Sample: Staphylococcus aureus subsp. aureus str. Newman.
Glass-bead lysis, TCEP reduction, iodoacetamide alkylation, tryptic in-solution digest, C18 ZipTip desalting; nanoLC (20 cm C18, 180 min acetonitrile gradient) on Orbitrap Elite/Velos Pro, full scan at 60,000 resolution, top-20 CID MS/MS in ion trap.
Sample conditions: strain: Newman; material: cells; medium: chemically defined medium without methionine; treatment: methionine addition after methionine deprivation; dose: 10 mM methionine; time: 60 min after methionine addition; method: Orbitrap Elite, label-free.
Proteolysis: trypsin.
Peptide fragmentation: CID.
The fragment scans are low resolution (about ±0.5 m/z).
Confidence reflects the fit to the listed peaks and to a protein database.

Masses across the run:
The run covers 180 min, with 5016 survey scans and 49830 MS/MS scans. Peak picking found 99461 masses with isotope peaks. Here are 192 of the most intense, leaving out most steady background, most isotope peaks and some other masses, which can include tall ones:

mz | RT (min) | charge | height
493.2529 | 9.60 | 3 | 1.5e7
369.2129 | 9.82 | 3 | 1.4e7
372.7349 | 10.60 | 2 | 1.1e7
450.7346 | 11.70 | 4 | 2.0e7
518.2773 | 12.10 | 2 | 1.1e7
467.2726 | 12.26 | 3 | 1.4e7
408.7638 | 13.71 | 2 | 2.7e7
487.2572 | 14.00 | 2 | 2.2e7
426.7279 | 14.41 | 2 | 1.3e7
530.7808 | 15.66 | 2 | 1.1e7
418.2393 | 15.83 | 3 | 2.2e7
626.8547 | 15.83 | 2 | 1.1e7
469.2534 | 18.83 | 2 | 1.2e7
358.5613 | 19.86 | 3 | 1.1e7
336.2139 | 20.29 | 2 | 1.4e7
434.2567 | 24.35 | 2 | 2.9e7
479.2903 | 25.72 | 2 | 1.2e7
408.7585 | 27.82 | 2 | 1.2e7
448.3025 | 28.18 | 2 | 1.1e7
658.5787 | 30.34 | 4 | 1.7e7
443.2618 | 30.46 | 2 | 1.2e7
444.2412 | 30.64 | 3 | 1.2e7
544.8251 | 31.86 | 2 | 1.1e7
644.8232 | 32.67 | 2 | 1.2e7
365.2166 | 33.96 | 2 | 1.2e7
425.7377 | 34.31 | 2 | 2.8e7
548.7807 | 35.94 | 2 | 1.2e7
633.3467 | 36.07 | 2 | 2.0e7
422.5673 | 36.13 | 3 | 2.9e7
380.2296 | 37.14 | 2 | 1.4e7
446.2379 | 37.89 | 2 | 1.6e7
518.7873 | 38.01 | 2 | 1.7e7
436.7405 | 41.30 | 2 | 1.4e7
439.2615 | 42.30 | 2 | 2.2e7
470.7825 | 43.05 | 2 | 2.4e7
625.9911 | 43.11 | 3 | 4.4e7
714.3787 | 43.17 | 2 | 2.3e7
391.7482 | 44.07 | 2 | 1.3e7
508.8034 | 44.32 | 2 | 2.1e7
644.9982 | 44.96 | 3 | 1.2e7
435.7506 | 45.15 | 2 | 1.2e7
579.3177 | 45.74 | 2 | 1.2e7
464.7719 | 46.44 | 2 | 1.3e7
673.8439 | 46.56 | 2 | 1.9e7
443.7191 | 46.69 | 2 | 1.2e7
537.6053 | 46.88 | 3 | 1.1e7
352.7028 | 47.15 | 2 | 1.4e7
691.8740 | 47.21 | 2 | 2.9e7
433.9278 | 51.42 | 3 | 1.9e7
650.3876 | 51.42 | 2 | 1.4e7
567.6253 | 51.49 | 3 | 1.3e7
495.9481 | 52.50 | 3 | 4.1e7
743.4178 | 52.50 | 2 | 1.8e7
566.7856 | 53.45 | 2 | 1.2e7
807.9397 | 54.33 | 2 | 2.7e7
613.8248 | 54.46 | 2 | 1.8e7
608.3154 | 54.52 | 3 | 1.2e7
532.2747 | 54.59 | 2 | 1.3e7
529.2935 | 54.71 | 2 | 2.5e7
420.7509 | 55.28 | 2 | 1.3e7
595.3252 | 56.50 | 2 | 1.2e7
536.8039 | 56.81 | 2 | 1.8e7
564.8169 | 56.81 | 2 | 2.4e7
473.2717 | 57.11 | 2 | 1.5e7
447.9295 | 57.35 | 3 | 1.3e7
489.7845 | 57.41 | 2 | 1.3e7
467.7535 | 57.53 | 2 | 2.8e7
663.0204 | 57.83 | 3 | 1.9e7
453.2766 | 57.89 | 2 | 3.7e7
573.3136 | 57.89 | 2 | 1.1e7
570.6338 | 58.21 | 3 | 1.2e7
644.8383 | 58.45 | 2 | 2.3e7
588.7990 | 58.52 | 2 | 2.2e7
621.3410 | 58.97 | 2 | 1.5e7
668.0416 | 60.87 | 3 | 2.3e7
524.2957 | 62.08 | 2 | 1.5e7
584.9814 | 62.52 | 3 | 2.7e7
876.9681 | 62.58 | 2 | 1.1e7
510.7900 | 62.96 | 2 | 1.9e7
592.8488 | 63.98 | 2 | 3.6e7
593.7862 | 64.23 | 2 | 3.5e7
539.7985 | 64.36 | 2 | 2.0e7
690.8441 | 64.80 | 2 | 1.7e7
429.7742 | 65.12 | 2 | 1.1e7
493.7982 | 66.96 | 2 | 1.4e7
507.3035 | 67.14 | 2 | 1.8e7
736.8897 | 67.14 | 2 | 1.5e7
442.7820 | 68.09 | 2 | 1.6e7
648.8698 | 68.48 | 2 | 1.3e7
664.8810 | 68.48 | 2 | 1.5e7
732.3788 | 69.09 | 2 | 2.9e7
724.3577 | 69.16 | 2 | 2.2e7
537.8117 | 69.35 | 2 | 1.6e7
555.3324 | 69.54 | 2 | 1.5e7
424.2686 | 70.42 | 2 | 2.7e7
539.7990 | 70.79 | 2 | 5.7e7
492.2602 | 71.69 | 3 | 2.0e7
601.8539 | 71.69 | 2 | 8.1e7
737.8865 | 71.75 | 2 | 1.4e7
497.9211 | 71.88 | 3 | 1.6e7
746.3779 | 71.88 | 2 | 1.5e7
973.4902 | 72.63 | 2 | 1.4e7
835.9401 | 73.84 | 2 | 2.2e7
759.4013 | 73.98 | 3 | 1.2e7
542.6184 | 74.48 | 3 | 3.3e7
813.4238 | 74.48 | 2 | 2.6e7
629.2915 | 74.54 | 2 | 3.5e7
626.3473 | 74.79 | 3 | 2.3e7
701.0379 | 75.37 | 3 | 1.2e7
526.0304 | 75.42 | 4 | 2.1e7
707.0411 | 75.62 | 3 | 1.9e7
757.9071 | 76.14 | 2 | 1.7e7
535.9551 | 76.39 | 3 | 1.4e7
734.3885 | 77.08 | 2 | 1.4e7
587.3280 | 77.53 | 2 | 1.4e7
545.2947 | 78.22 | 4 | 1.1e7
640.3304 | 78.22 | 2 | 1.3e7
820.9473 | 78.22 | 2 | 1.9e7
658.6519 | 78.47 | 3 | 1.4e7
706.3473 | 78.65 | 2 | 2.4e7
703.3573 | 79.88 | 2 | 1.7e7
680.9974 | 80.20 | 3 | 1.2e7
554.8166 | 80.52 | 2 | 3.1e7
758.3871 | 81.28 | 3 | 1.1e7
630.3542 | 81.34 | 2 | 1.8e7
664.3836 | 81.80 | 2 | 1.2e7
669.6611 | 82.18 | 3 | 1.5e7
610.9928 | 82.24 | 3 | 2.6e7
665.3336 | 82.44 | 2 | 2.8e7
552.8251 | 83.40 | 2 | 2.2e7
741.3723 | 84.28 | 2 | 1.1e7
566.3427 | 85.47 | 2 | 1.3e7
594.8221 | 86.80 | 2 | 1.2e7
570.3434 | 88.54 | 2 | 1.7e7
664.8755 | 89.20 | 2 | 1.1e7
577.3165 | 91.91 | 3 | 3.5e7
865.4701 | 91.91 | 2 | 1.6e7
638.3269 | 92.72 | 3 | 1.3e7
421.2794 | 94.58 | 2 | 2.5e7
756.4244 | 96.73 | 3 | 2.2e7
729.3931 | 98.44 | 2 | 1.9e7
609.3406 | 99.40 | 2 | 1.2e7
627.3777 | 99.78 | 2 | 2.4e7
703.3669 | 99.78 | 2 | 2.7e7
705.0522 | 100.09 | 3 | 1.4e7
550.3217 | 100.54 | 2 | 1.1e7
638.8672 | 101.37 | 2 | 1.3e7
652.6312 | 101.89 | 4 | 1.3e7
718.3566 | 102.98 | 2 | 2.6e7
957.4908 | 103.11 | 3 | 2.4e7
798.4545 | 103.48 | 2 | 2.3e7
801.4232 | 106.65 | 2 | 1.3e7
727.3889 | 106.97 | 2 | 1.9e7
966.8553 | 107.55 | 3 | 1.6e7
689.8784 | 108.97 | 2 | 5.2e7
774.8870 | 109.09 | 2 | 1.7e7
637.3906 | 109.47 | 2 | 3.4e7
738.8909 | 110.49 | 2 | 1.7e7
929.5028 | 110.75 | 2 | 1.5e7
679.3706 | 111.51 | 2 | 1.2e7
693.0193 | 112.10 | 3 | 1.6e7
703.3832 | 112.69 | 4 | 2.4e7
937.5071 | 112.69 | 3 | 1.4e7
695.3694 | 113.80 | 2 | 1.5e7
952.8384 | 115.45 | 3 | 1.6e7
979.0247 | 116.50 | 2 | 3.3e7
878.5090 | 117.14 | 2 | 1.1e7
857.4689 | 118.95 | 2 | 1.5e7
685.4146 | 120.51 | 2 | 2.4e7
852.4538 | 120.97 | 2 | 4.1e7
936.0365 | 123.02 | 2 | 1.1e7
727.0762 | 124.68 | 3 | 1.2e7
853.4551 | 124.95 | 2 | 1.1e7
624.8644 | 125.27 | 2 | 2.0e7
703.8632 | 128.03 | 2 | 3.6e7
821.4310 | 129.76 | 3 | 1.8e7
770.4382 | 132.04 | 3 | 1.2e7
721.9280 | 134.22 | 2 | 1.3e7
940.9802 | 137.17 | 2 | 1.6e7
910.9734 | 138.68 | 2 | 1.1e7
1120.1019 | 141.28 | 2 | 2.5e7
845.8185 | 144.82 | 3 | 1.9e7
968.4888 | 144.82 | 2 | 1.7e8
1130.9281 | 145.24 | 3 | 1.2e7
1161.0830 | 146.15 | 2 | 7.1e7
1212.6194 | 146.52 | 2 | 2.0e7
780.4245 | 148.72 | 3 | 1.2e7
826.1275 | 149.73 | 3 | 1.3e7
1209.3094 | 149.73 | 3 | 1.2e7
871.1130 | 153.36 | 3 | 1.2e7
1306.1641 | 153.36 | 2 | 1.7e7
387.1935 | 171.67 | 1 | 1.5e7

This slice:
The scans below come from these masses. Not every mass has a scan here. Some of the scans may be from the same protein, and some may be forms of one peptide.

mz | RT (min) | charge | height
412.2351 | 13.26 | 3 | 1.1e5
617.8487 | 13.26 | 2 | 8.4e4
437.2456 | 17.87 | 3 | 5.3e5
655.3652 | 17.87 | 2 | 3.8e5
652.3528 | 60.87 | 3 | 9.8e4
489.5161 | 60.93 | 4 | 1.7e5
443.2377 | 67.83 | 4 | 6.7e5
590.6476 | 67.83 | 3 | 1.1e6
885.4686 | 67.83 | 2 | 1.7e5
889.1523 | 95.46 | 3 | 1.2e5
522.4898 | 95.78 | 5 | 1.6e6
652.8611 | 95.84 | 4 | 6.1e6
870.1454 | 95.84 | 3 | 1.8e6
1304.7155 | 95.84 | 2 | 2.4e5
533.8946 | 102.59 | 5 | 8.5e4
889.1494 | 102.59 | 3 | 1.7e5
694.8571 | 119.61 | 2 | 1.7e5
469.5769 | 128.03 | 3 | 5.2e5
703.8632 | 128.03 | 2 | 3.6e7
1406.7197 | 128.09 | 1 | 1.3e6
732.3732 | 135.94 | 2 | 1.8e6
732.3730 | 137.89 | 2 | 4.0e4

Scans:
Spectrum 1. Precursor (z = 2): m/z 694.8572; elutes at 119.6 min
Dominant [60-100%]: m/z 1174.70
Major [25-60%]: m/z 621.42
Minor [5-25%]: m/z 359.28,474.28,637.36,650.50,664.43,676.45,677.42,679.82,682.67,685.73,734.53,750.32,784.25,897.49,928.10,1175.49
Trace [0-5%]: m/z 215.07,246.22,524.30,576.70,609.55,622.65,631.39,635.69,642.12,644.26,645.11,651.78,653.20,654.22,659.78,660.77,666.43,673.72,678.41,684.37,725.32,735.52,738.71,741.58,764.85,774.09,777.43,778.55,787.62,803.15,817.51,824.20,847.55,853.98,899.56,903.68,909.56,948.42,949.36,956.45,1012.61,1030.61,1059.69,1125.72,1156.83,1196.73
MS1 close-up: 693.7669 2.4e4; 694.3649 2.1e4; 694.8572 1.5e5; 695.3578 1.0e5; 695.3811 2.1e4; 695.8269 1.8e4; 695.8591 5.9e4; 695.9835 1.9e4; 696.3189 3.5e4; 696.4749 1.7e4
Peak identities: 246.22 = y2 +AR, 359.28 = y3 +I, 474.28 = y4 +D, 621.42 = y5 +F, 734.53 = y6 +L, 847.55 = y7 +L, 1059.69 = y9 +DD[Dehydrated], 1174.70 = y10 +D, 1030.61 = b9, 524.30 = b5-18, 637.36 = b6-18, 750.32 = b7-18, 897.49 = b8-18, 1012.61 = b9-18, 1125.72 = b10-18, 1196.73 = b11-18, 685.73 = precursor-18(2+), 735.52 = y6 M+1
Peptide: TIDDD[Dehydrated]LLFDIAR
Estimated confidence: 40%
Next best: TIDD[Dehydrated]DLLFDIAR (40%); TID[Dehydrated]DDLLFDIAR (5%)

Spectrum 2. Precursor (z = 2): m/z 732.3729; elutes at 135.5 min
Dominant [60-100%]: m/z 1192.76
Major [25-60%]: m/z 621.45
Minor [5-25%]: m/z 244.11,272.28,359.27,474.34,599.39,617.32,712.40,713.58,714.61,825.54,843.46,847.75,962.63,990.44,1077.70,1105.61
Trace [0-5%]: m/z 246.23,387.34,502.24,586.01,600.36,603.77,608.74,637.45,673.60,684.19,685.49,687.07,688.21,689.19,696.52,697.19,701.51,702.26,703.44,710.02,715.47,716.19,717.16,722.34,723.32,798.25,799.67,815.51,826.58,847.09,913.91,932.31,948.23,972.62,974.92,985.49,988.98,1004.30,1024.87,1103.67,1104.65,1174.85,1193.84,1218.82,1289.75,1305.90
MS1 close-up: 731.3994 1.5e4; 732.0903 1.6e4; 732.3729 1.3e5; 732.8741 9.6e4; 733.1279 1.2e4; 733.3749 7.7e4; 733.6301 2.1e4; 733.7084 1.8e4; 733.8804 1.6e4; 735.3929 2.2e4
Peak identities: 246.23 = y2 +AR, 474.34 = y4 +DI, 621.45 = y5 +F, 847.75 = y7 +LL, 1077.70 = y9 +DD, 1192.76 = y10 +D, 1305.90 = y11 +I, 272.28 = b2 +[Carbamidomethyl]-TI, 387.34 = b3 +D, 617.32 = b5 +DD, 843.46 = b7 +LL, 990.44 = b8 +F, 1105.61 = b9 +D, 1218.82 = b10 +I, 1289.75 = b11 +A, 599.39 = b5-18, 712.40 = b6-18, 825.54 = b7-18, 972.62 = b8-18, 244.11 = a2, 815.51 = a7, 826.58 = b7-18 M+1, 1193.84 = y10 M+1
Peptide: [Carbamidomethyl]-TIDDDLLFDIAR
Estimated confidence: 65%
Next best: none of these (35%)

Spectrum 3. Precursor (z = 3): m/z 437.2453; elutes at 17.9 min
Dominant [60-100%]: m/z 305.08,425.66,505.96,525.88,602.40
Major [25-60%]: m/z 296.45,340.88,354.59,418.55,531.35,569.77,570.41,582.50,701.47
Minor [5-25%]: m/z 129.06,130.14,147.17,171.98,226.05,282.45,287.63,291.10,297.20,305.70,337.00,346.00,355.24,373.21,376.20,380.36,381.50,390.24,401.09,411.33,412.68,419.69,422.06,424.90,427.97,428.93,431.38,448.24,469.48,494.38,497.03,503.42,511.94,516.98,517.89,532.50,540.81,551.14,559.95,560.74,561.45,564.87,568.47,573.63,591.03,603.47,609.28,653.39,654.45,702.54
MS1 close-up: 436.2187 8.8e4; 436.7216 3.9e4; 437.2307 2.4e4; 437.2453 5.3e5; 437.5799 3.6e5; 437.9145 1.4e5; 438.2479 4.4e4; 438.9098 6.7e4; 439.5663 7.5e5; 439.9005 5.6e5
Peak identities: 147.17 = y1 +K, 373.21 = y3 +LI, 531.35 = y5 +SA, 602.40 = y6 +A, 701.47 = y7 +V, 448.24 = y8(2+) +H[Carbamidomethyl], 505.96 = y9(2+) +D, 569.77 = y10(2+) +K, 171.98 = b2 +GN, 609.28 = b5 +KDH[Carbamidomethyl], 305.08 = b5(2+), 354.59 = b6(2+) +V, 390.24 = b7(2+) +A, 469.48 = b9(2+) +SA, 525.88 = b10(2+) +L, 582.50 = b11(2+) +I, 129.06 = y1-18, 424.90 = b8-18(2+), 431.38 = precursor-18(3+), 532.50 = y5 M+1, 603.47 = y6 M+1, 702.54 = y7 M+1
Peptide: GNKDH[Carbamidomethyl]VASALIK
Estimated confidence: 45%
Next best: GNKD[Carbamidomethyl]HVASALIK (15%); GNK[Carbamidomethyl]DHVASALIK (15%); none of these (25%)

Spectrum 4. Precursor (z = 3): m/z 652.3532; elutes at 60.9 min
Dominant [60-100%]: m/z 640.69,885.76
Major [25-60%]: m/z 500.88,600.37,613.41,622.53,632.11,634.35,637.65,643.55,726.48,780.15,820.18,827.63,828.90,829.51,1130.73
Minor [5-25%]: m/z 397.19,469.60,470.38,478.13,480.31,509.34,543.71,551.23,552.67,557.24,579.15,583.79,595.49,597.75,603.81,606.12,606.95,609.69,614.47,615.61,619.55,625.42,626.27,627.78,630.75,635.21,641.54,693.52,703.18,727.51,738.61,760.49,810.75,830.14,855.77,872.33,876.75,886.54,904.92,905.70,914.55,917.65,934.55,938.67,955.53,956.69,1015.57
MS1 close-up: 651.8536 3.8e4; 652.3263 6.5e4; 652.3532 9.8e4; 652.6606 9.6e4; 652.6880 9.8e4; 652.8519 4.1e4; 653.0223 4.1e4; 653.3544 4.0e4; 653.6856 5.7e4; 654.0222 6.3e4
Peak identities: 397.19 = y3 +LHK, 613.41 = y5 +TD, 726.48 = y6 +L, 827.63 = y7 +T, 955.53 = y8 +Q, 828.90 = y14(2+), 885.76 = y15(2+) +I, 643.55 = b5, 500.88 = b8(2+) +ELD, 615.61 = b10(2+) +QT, 780.15 = b13(2+) +LTD, 625.42 = b5-18, 614.47 = y5 M+1, 727.51 = y6 M+1
Peptide: [Carbamidomethyl]-KISKEELDQTLTDLHK
Estimated confidence: 60%
Next best: K[Carbamidomethyl]ISKEELDQTLTDLHK (10%); none of these (30%)

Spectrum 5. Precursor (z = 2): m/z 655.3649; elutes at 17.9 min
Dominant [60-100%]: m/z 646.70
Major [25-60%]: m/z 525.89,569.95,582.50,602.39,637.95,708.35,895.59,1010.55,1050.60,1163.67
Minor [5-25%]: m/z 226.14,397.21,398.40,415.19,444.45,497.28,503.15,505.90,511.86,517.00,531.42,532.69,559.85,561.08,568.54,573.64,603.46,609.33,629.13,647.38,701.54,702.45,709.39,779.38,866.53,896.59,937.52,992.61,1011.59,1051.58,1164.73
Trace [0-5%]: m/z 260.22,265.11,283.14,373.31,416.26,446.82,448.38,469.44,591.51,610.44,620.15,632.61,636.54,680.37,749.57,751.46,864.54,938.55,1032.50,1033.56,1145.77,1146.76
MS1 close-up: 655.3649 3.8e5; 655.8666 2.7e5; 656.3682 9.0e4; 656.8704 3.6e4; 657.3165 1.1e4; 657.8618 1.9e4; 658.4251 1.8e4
Peak identities: 260.22 = y2 +IK, 373.31 = y3 +L, 444.45 = y4 +A, 531.42 = y5 +S, 602.39 = y6 +A, 701.54 = y7 +V, 895.59 = y8 +H[Carbamidomethyl], 448.38 = y8(2+), 1010.55 = y9 +D, 505.90 = y9(2+), 569.95 = y10(2+) +K, 415.19 = b4, 609.33 = b5 +H[Carbamidomethyl], 708.35 = b6 +V, 779.38 = b7 +A, 866.53 = b8 +S, 937.52 = b9 +A, 1050.60 = b10 +L, 525.89 = b10(2+), 1163.67 = b11 +I, 582.50 = b11(2+), 992.61 = y9-18, 283.14 = b3-17, 397.21 = b4-18, 1032.50 = b10-18, 1033.56 = b10-17, 1145.77 = b11-18, 1146.76 = b11-17, 680.37 = a6, 751.46 = a7, 646.70 = precursor-18(2+), 416.26 = b4 M+1, 603.46 = y6 M+1, 610.44 = b5 M+1, 702.45 = y7 M+1, 709.39 = b6 M+1, 896.59 = y8 M+1, 938.55 = b9 M+1, 1011.59 = y9 M+1, 1051.58 = b10 M+1, 1164.73 = b11 M+1
Peptide: GNKDH[Carbamidomethyl]VASALIK
Estimated confidence: 75%
Next best: none of these (25%)

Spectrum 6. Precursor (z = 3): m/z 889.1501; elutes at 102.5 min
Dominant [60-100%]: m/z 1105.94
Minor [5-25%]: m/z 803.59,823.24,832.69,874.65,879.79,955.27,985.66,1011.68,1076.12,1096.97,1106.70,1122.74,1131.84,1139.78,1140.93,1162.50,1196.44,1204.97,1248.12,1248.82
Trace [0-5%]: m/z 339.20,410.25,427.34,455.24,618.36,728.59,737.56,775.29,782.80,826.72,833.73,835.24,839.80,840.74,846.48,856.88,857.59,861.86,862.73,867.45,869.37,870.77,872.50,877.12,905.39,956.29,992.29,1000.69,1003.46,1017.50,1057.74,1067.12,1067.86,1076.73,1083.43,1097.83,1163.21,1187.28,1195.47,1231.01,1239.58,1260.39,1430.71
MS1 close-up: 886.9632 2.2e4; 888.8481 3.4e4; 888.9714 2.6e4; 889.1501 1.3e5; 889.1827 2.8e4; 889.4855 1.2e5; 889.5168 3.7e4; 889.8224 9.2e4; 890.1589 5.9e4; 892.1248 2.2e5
Peak identities: 728.59 = y6, 857.59 = y7 +E, 985.66 = y8 +K, 1122.74 = y9 +H, 955.27 = y16(2+), 1011.68 = y17(2+) +L, 1076.12 = y18(2+) +E, 1140.93 = y19(2+) +E, 1204.97 = y20(2+) +K, 803.59 = y20(3+), 872.50 = b7, 1000.69 = b8 +Q, 1430.71 = b12, 1139.78 = b19(2+), 1196.44 = b20(2+) +L, 1260.39 = b21(2+) +Q, 1105.94 = y9-17, 832.69 = y21(3+) or b14-17(2+)
Peptide: [Carbamidomethyl]-ISKEELDQTLTDLHKENLLLQK
Estimated confidence: 80%
Next best: none of these (20%)

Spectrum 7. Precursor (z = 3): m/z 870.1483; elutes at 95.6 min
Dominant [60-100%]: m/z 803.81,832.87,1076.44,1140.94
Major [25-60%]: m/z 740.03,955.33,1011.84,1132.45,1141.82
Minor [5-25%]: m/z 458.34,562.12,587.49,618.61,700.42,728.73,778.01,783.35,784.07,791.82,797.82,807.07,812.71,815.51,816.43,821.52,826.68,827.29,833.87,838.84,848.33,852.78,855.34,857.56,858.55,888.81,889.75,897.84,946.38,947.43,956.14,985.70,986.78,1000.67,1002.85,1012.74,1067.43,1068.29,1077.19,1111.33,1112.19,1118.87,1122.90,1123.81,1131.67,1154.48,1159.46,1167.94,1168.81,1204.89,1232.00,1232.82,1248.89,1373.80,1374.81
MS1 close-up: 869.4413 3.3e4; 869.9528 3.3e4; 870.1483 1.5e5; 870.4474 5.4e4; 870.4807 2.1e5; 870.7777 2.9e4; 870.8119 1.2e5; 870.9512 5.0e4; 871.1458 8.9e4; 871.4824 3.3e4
Peak identities: 728.73 = y6, 857.56 = y7 +E, 985.70 = y8 +K, 1122.90 = y9 +H, 562.12 = y9(2+), 618.61 = y10(2+) +L, 783.35 = y13(2+) +LTD, 897.84 = y15(2+) +QT, 955.33 = y16(2+) +D, 1011.84 = y17(2+) +L, 1076.44 = y18(2+) +E, 1140.94 = y19(2+) +E, 1204.89 = y20(2+) +K, 832.87 = y21(3+) +S, 458.34 = b4, 587.49 = b5 +E, 700.42 = b6 +L, 815.51 = b7 +D, 1373.80 = b12, 812.71 = b14(2+) +LH, 1111.33 = b19(2+), 1167.94 = b20(2+) +L, 1232.00 = b21(2+) +Q, 1002.85 = y17-18(2+), 803.81 = y20(3+) or b14-18(2+), 816.43 = b7 M+1, 986.78 = y8 M+1, 1123.81 = y9 M+1, 1374.81 = b12 M+1
Peptide: ISKEELDQTLTDLHKENLLLQK
Estimated confidence: 99%
Next best: -

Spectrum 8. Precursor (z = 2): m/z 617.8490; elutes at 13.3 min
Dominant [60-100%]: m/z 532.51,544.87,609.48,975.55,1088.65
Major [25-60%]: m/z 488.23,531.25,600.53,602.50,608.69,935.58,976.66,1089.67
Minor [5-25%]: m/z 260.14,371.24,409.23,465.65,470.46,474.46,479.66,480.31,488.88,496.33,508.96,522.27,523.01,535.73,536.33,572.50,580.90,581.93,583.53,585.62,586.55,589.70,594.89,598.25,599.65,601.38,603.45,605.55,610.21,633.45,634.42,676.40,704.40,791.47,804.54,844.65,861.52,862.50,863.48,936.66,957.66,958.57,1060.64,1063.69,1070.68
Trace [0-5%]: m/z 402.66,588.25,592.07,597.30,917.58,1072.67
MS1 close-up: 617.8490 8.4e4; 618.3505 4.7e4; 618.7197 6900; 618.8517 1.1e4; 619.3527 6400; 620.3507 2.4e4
Peak identities: 260.14 = y2 +IK, 531.25 = y5 +SAL, 602.50 = y6 +A, 935.58 = y9 +D[Dehydrated]HV, 1063.69 = y10 +K, 532.51 = y10(2+), 633.45 = b6, 704.40 = b7 +A, 791.47 = b8 +S, 862.50 = b9 +A, 975.55 = b10 +L, 488.23 = b10(2+), 1088.65 = b11 +I, 544.87 = b11(2+), 917.58 = y9-18, 1070.68 = b11-18, 676.40 = a7, 1060.64 = a11, 608.69 = precursor-18(2+), 603.45 = y6 M+1, 634.42 = b6 M+1, 863.48 = b9 M+1, 936.66 = y9 M+1, 976.66 = b10 M+1, 1089.67 = b11 M+1
Peptide: GNKD[Dehydrated]HVASALIK
Estimated confidence: 85%
Next best: none of these (15%)

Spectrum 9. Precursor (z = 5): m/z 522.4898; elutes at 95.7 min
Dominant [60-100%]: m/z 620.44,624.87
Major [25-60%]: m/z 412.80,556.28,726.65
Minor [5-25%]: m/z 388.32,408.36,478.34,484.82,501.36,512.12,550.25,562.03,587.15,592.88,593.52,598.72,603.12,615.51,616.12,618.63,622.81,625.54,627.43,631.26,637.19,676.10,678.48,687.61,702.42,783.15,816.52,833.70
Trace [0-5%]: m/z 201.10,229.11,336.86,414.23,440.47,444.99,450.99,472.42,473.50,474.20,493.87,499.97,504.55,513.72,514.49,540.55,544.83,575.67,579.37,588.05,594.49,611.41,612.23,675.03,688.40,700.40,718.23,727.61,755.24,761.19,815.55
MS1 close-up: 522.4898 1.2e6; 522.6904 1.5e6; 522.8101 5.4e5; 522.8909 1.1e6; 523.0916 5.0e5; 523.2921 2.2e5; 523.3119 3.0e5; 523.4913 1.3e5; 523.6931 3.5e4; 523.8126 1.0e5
The same neutral mass as scan 7, at another charge and at about the same time. Recurring here: that scan's b5, b6, b7, y9(2+), y10(2+) and y13(2+).
Peak identities: 388.32 = y3 +LQK, 501.36 = y4 +L, 562.03 = y9(2+), 618.63 = y10(2+) +L, 676.10 = y11(2+) +D, 726.65 = y12(2+) +T, 484.82 = y12(3+), 783.15 = y13(2+) +L, 556.28 = y14(3+) +T, 598.72 = y15(3+) +Q, 637.19 = y16(3+) +D, 201.10 = b2 +IS, 587.15 = b5 +KEE, 700.40 = b6 +L, 815.55 = b7 +D, 408.36 = b7(2+), 588.05 = b5 M+1
Peptide: ISKEELDQTLTDLHKENLLLQK
Estimated confidence: 99%
Next best: -

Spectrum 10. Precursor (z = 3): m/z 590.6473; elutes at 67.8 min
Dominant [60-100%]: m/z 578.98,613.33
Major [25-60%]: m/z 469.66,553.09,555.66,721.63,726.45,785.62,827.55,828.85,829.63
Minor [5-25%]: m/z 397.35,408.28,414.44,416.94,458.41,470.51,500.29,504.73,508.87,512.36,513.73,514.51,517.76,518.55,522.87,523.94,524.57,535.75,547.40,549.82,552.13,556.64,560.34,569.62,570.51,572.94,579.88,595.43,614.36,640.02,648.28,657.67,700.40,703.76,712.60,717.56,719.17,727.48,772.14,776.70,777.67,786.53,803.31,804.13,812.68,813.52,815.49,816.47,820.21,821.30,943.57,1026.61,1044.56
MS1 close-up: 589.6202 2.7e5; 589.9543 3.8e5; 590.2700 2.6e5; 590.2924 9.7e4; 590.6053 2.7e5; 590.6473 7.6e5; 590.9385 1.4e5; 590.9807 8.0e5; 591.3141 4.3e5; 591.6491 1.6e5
Relative to scan 9, this peptide measures about 838.49 Da lighter. Recurring here: scan 9's b6, b7 and b7(2+).
Peak identities: 397.35 = y3 +LHK, 512.36 = y4 +D, 613.33 = y5 +T, 726.45 = y6 +L, 827.55 = y7 +T, 414.44 = y7(2+), 535.75 = y9(2+) +DQ, 721.63 = y12(2+) +EEL, 785.62 = y13(2+) +K, 828.85 = y14(2+) +S, 553.09 = y14(3+), 458.41 = b4, 700.40 = b6 +EL, 815.49 = b7 +D, 408.28 = b7(2+), 943.57 = b8 +Q, 1044.56 = b9 +T, 522.87 = b9(2+), 812.68 = b14(2+), 595.43 = y5-18, 712.60 = y12-18(2+), 1026.61 = b9-18, 570.51 = b10-18(2+), 614.36 = y5 M+1, 727.48 = y6 M+1, 816.47 = b7 M+1
Peptide: ISKEELDQTLTDLHK
Estimated confidence: 99%
Next best: -

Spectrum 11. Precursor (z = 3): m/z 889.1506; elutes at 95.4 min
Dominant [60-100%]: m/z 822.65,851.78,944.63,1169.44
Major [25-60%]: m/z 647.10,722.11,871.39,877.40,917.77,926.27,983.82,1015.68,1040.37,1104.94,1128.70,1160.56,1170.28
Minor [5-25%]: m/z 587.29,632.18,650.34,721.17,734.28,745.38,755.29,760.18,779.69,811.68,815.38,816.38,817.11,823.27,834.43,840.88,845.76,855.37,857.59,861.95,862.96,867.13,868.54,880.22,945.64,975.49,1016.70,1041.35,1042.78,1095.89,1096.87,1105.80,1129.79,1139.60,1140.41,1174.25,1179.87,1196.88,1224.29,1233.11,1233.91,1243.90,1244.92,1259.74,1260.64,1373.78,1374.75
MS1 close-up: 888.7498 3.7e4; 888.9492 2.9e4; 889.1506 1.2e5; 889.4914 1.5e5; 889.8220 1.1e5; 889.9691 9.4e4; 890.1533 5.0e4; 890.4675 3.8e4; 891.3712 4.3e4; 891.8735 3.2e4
Against scan 7, this peptide measures about 57.01 Da heavier. Recurring here: scan 7's b5, b7, b12 and y7. Shifted by that mass, divided by the ion's charge: scan 7's y9 to 1179.87, y13(2+) to 811.68, y15(2+) to 926.27, y16(2+) to 983.82, y17(2+) to 1040.37.
Peak identities: 857.59 = y7, 1179.87 = y9 +H[Carbamidomethyl]K, 755.29 = y12(2+) +TDL, 811.68 = y13(2+) +L, 861.95 = y14(2+) +T, 926.27 = y15(2+) +Q, 983.82 = y16(2+) +D, 1040.37 = y17(2+) +L, 1104.94 = y18(2+) +E, 1169.44 = y19(2+) +E, 1233.11 = y20(2+) +K, 822.65 = y20(3+), 851.78 = y21(3+) +S, 587.29 = b5, 815.38 = b7 +LD, 1373.78 = b12, 647.10 = y10(2+) or b16(3+), 1139.60 = b19(2+) or b10-18, 816.38 = b7 M+1
Peptide: ISKEELDQTLTDLH[Carbamidomethyl]KENLLLQK
Estimated confidence: 50%
Next best: ISKEELDQTLTDLHK[Carbamidomethyl]ENLLLQK (20%); none of these (30%)

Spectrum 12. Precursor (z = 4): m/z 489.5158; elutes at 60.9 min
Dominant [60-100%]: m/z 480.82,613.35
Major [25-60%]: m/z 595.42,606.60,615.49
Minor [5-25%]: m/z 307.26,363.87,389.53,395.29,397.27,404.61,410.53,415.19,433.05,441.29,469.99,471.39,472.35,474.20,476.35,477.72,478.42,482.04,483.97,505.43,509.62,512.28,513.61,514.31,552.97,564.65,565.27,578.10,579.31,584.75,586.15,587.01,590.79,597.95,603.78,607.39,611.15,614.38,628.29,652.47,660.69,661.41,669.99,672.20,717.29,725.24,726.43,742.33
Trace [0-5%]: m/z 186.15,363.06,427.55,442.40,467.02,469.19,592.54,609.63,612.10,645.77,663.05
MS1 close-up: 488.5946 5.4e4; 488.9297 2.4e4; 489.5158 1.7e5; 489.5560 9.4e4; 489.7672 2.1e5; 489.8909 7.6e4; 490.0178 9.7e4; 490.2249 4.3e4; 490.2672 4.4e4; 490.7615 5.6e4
Against scan 10, the neutral mass is about 185.11 Da heavier. Shared peaks include that scan's y3, y4, y5 and y6. Moved by the same mass, divided by the ion's charge: scan 10's b9(2+) to 615.49 (b10(2+) here).
Peak identities: 397.27 = y3 +LHK, 512.28 = y4 +D, 613.35 = y5 +T, 726.43 = y6 +L, 478.42 = y8(2+) +QT, 592.54 = y10(2+) +LD, 590.79 = y15(3+), 186.15 = b1 +[Carbamidomethyl]-K, 514.31 = b4 +ISK, 564.65 = b9(2+), 615.49 = b10(2+) +T, 606.60 = b10-18(2+), 614.38 = y5 M+1
Peptide: [Carbamidomethyl]-KISKEELDQTLTDLHK
Estimated confidence: 55%
Next best: K[Carbamidomethyl]ISKEELDQTLTDLHK (20%); KISK[Carbamidomethyl]EELDQTLTDLHK (5%); none of these (20%)

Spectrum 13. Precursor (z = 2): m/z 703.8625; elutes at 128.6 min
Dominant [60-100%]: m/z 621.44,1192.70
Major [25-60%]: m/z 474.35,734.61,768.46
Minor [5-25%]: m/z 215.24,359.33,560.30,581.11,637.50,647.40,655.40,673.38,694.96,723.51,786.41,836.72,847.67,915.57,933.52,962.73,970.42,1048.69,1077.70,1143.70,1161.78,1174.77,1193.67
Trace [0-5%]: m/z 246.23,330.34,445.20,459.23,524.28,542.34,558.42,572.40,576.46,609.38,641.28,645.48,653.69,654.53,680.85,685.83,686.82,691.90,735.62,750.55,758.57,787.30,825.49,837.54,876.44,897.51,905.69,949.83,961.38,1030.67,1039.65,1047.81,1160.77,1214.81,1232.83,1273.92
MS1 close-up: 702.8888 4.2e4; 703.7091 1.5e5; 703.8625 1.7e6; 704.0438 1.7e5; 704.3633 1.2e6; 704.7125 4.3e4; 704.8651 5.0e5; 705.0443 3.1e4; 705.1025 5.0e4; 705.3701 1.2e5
Peak identities: 246.23 = y2 +AR, 359.33 = y3 +I, 474.35 = y4 +D, 621.44 = y5 +F, 734.61 = y6 +L, 847.67 = y7 +L, 962.73 = y8 +D, 1077.70 = y9 +D, 1192.70 = y10 +D, 215.24 = b2 +TI, 330.34 = b3 +D, 445.20 = b4 +D, 560.30 = b5 +D, 673.38 = b6 +L, 786.41 = b7 +L, 933.52 = b8 +F, 1048.69 = b9 +D, 1161.78 = b10 +I, 1232.83 = b11 +A, 1174.77 = y10-18, 542.34 = b5-18, 655.40 = b6-18, 768.46 = b7-18, 915.57 = b8-18, 1030.67 = b9-18, 1143.70 = b10-18, 1214.81 = b11-18, 694.96 = precursor-18(2+), 735.62 = y6 M+1, 787.30 = b7 M+1, 1193.67 = y10 M+1
Peptide: TIDDDLLFDIAR
Estimated confidence: 99%
Next best: -

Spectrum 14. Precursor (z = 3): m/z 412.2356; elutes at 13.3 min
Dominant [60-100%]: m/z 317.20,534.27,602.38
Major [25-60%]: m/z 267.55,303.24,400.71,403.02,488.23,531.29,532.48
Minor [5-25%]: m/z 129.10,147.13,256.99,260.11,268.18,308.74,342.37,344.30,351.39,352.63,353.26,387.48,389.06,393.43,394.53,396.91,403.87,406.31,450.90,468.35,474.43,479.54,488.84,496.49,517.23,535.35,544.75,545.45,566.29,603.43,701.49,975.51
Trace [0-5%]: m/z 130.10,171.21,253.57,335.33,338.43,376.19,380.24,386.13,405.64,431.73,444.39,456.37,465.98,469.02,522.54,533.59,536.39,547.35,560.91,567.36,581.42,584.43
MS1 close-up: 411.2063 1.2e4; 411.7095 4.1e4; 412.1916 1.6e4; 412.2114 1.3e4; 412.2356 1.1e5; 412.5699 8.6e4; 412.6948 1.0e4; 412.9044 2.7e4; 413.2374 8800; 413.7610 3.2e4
The same neutral mass as scan 8, in a different charge state and at about the same time. Recurring here: scan 8's b10, b10(2+), b11(2+), y2, y5 and y6.
Peak identities: 147.13 = y1 +K, 260.11 = y2 +I, 444.39 = y4 +AL, 531.29 = y5 +S, 602.38 = y6 +A, 701.49 = y7 +V, 351.39 = y7(2+), 468.35 = y9(2+) +D[Dehydrated]H, 393.43 = y11(3+) +NK, 534.27 = b5, 267.55 = b5(2+), 317.20 = b6(2+) +V, 352.63 = b7(2+) +A, 431.73 = b9(2+) +SA, 975.51 = b10 +L, 488.23 = b10(2+), 544.75 = b11(2+) +I, 129.10 = y1-18, 342.37 = y7-18(2+), 380.24 = b4-17, 517.23 = b5-17, 406.31 = precursor-18(3+), 535.35 = b5 M+1, 603.43 = y6 M+1
Peptide: GNKD[Dehydrated]HVASALIK
Estimated confidence: 90%
Next best: -

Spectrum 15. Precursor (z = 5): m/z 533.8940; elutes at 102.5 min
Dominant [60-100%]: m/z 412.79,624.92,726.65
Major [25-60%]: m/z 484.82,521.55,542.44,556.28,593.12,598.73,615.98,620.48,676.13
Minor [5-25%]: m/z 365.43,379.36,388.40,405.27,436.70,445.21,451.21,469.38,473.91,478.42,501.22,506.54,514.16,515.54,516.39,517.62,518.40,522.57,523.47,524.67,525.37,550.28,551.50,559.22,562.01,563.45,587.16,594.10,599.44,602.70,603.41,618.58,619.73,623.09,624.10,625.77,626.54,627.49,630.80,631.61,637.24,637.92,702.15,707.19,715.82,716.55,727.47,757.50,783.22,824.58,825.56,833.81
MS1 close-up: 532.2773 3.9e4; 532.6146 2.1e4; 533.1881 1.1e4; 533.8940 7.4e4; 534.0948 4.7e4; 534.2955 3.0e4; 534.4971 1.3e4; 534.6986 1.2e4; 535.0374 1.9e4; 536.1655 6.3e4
Peak identities: 388.40 = y3 +LQK, 676.13 = y11(2+), 451.21 = y11(3+), 726.65 = y12(2+) +T, 783.22 = y13(2+) +L, 833.81 = y14(2+) +T, 556.28 = y14(3+), 757.50 = b6, 379.36 = b6(2+), 551.50 = b9(2+) +DQT, 715.82 = b12(2+) +LTD
Peptide: [Carbamidomethyl]-ISKEELDQTLTDLHKENLLLQK
Estimated confidence: 40%
Next best: ISK[Carbamidomethyl]EELDQTLTDLHKENLLLQK (10%); ISKE[Carbamidomethyl]ELDQTLTDLHKENLLLQK (5%); none of these (45%)

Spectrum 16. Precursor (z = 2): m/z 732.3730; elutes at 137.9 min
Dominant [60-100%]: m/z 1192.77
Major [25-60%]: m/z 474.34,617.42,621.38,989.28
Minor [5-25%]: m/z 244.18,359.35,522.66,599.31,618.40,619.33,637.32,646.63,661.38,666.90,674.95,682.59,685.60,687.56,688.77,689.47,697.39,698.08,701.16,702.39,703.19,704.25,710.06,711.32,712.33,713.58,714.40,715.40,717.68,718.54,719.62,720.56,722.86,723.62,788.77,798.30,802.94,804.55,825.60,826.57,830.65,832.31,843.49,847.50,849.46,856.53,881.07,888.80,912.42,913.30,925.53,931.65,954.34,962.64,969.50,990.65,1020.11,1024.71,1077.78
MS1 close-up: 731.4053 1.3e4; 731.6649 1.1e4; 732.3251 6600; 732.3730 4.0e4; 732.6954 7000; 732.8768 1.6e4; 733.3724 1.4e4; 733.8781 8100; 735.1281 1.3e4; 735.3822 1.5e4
Against scan 13, the neutral mass is about 57.02 Da heavier. Recurring here: scan 13's y4, y5, y7, y9 and y10. Moved by the same mass: that scan's b5 to 617.42, b7 to 843.49, b8 to 990.65.
Peak identities: 474.34 = y4, 621.38 = y5 +F, 847.50 = y7 +LL, 1077.78 = y9 +DD, 1192.77 = y10 +D, 617.42 = b5, 843.49 = b7 +LL, 990.65 = b8 +F, 599.31 = b5-18, 712.33 = b6-18, 825.60 = b7-18, 244.18 = a2, 702.39 = a6, 618.40 = b5 M+1
Peptide: [Carbamidomethyl]-TIDDDLLFDIAR
Estimated confidence: 55%
Next best: none of these (45%)

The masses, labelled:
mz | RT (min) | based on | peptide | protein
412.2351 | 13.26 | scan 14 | GNKD[Dehydrated]HVASALIK | metE
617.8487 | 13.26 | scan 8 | GNKD[Dehydrated]HVASALIK | metE
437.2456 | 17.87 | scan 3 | GNKDH[Carbamidomethyl]VASALIK (only a guess) | metE, if the peptide is right
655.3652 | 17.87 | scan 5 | GNKDH[Carbamidomethyl]VASALIK (uncertain) | metE, if the peptide is right
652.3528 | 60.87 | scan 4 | [Carbamidomethyl]-KISKEELDQTLTDLHK (uncertain) | metE, if the peptide is right
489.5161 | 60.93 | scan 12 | [Carbamidomethyl]-KISKEELDQTLTDLHK (uncertain) | metE, if the peptide is right
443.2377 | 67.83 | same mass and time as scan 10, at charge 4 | ISKEELDQTLTDLHK | metE
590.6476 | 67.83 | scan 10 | ISKEELDQTLTDLHK | metE
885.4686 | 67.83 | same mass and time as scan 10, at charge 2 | ISKEELDQTLTDLHK | metE
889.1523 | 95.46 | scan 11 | ISKEELDQTLTDLH[Carbamidomethyl]KENLLLQK (uncertain) | metE, if the peptide is right
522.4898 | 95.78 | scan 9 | ISKEELDQTLTDLHKENLLLQK | metE
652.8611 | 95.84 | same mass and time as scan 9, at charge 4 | ISKEELDQTLTDLHKENLLLQK | metE
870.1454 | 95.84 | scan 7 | ISKEELDQTLTDLHKENLLLQK | metE
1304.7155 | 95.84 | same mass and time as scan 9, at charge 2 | ISKEELDQTLTDLHKENLLLQK | metE
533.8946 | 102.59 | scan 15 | [Carbamidomethyl]-ISKEELDQTLTDLHKENLLLQK (only a guess) | metE, if the peptide is right
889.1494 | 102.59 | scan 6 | [Carbamidomethyl]-ISKEELDQTLTDLHKENLLLQK (uncertain) | metE, if the peptide is right
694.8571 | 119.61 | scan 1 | TIDDD[Dehydrated]LLFDIAR (site uncertain) | metE
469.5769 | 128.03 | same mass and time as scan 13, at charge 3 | TIDDDLLFDIAR | metE
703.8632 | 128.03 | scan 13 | TIDDDLLFDIAR | metE
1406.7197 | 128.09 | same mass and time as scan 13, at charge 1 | TIDDDLLFDIAR | metE
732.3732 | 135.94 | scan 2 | [Carbamidomethyl]-TIDDDLLFDIAR (uncertain) | metE, if the peptide is right
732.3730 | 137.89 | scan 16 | [Carbamidomethyl]-TIDDDLLFDIAR (uncertain) | metE, if the peptide is right

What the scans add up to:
- Scans 1, 7, 8, 9, 10, 13 and 14: 4 peptides of 5-methyltetrahydropteroyltriglutamate--homocysteine methyltransferase (metE, A6QE38). These scans cover residues 32-53 and 89-112 of its 742 residues. Scans 2, 3, 4, 5, 6, 11, 12, 15 and 16 may belong here too.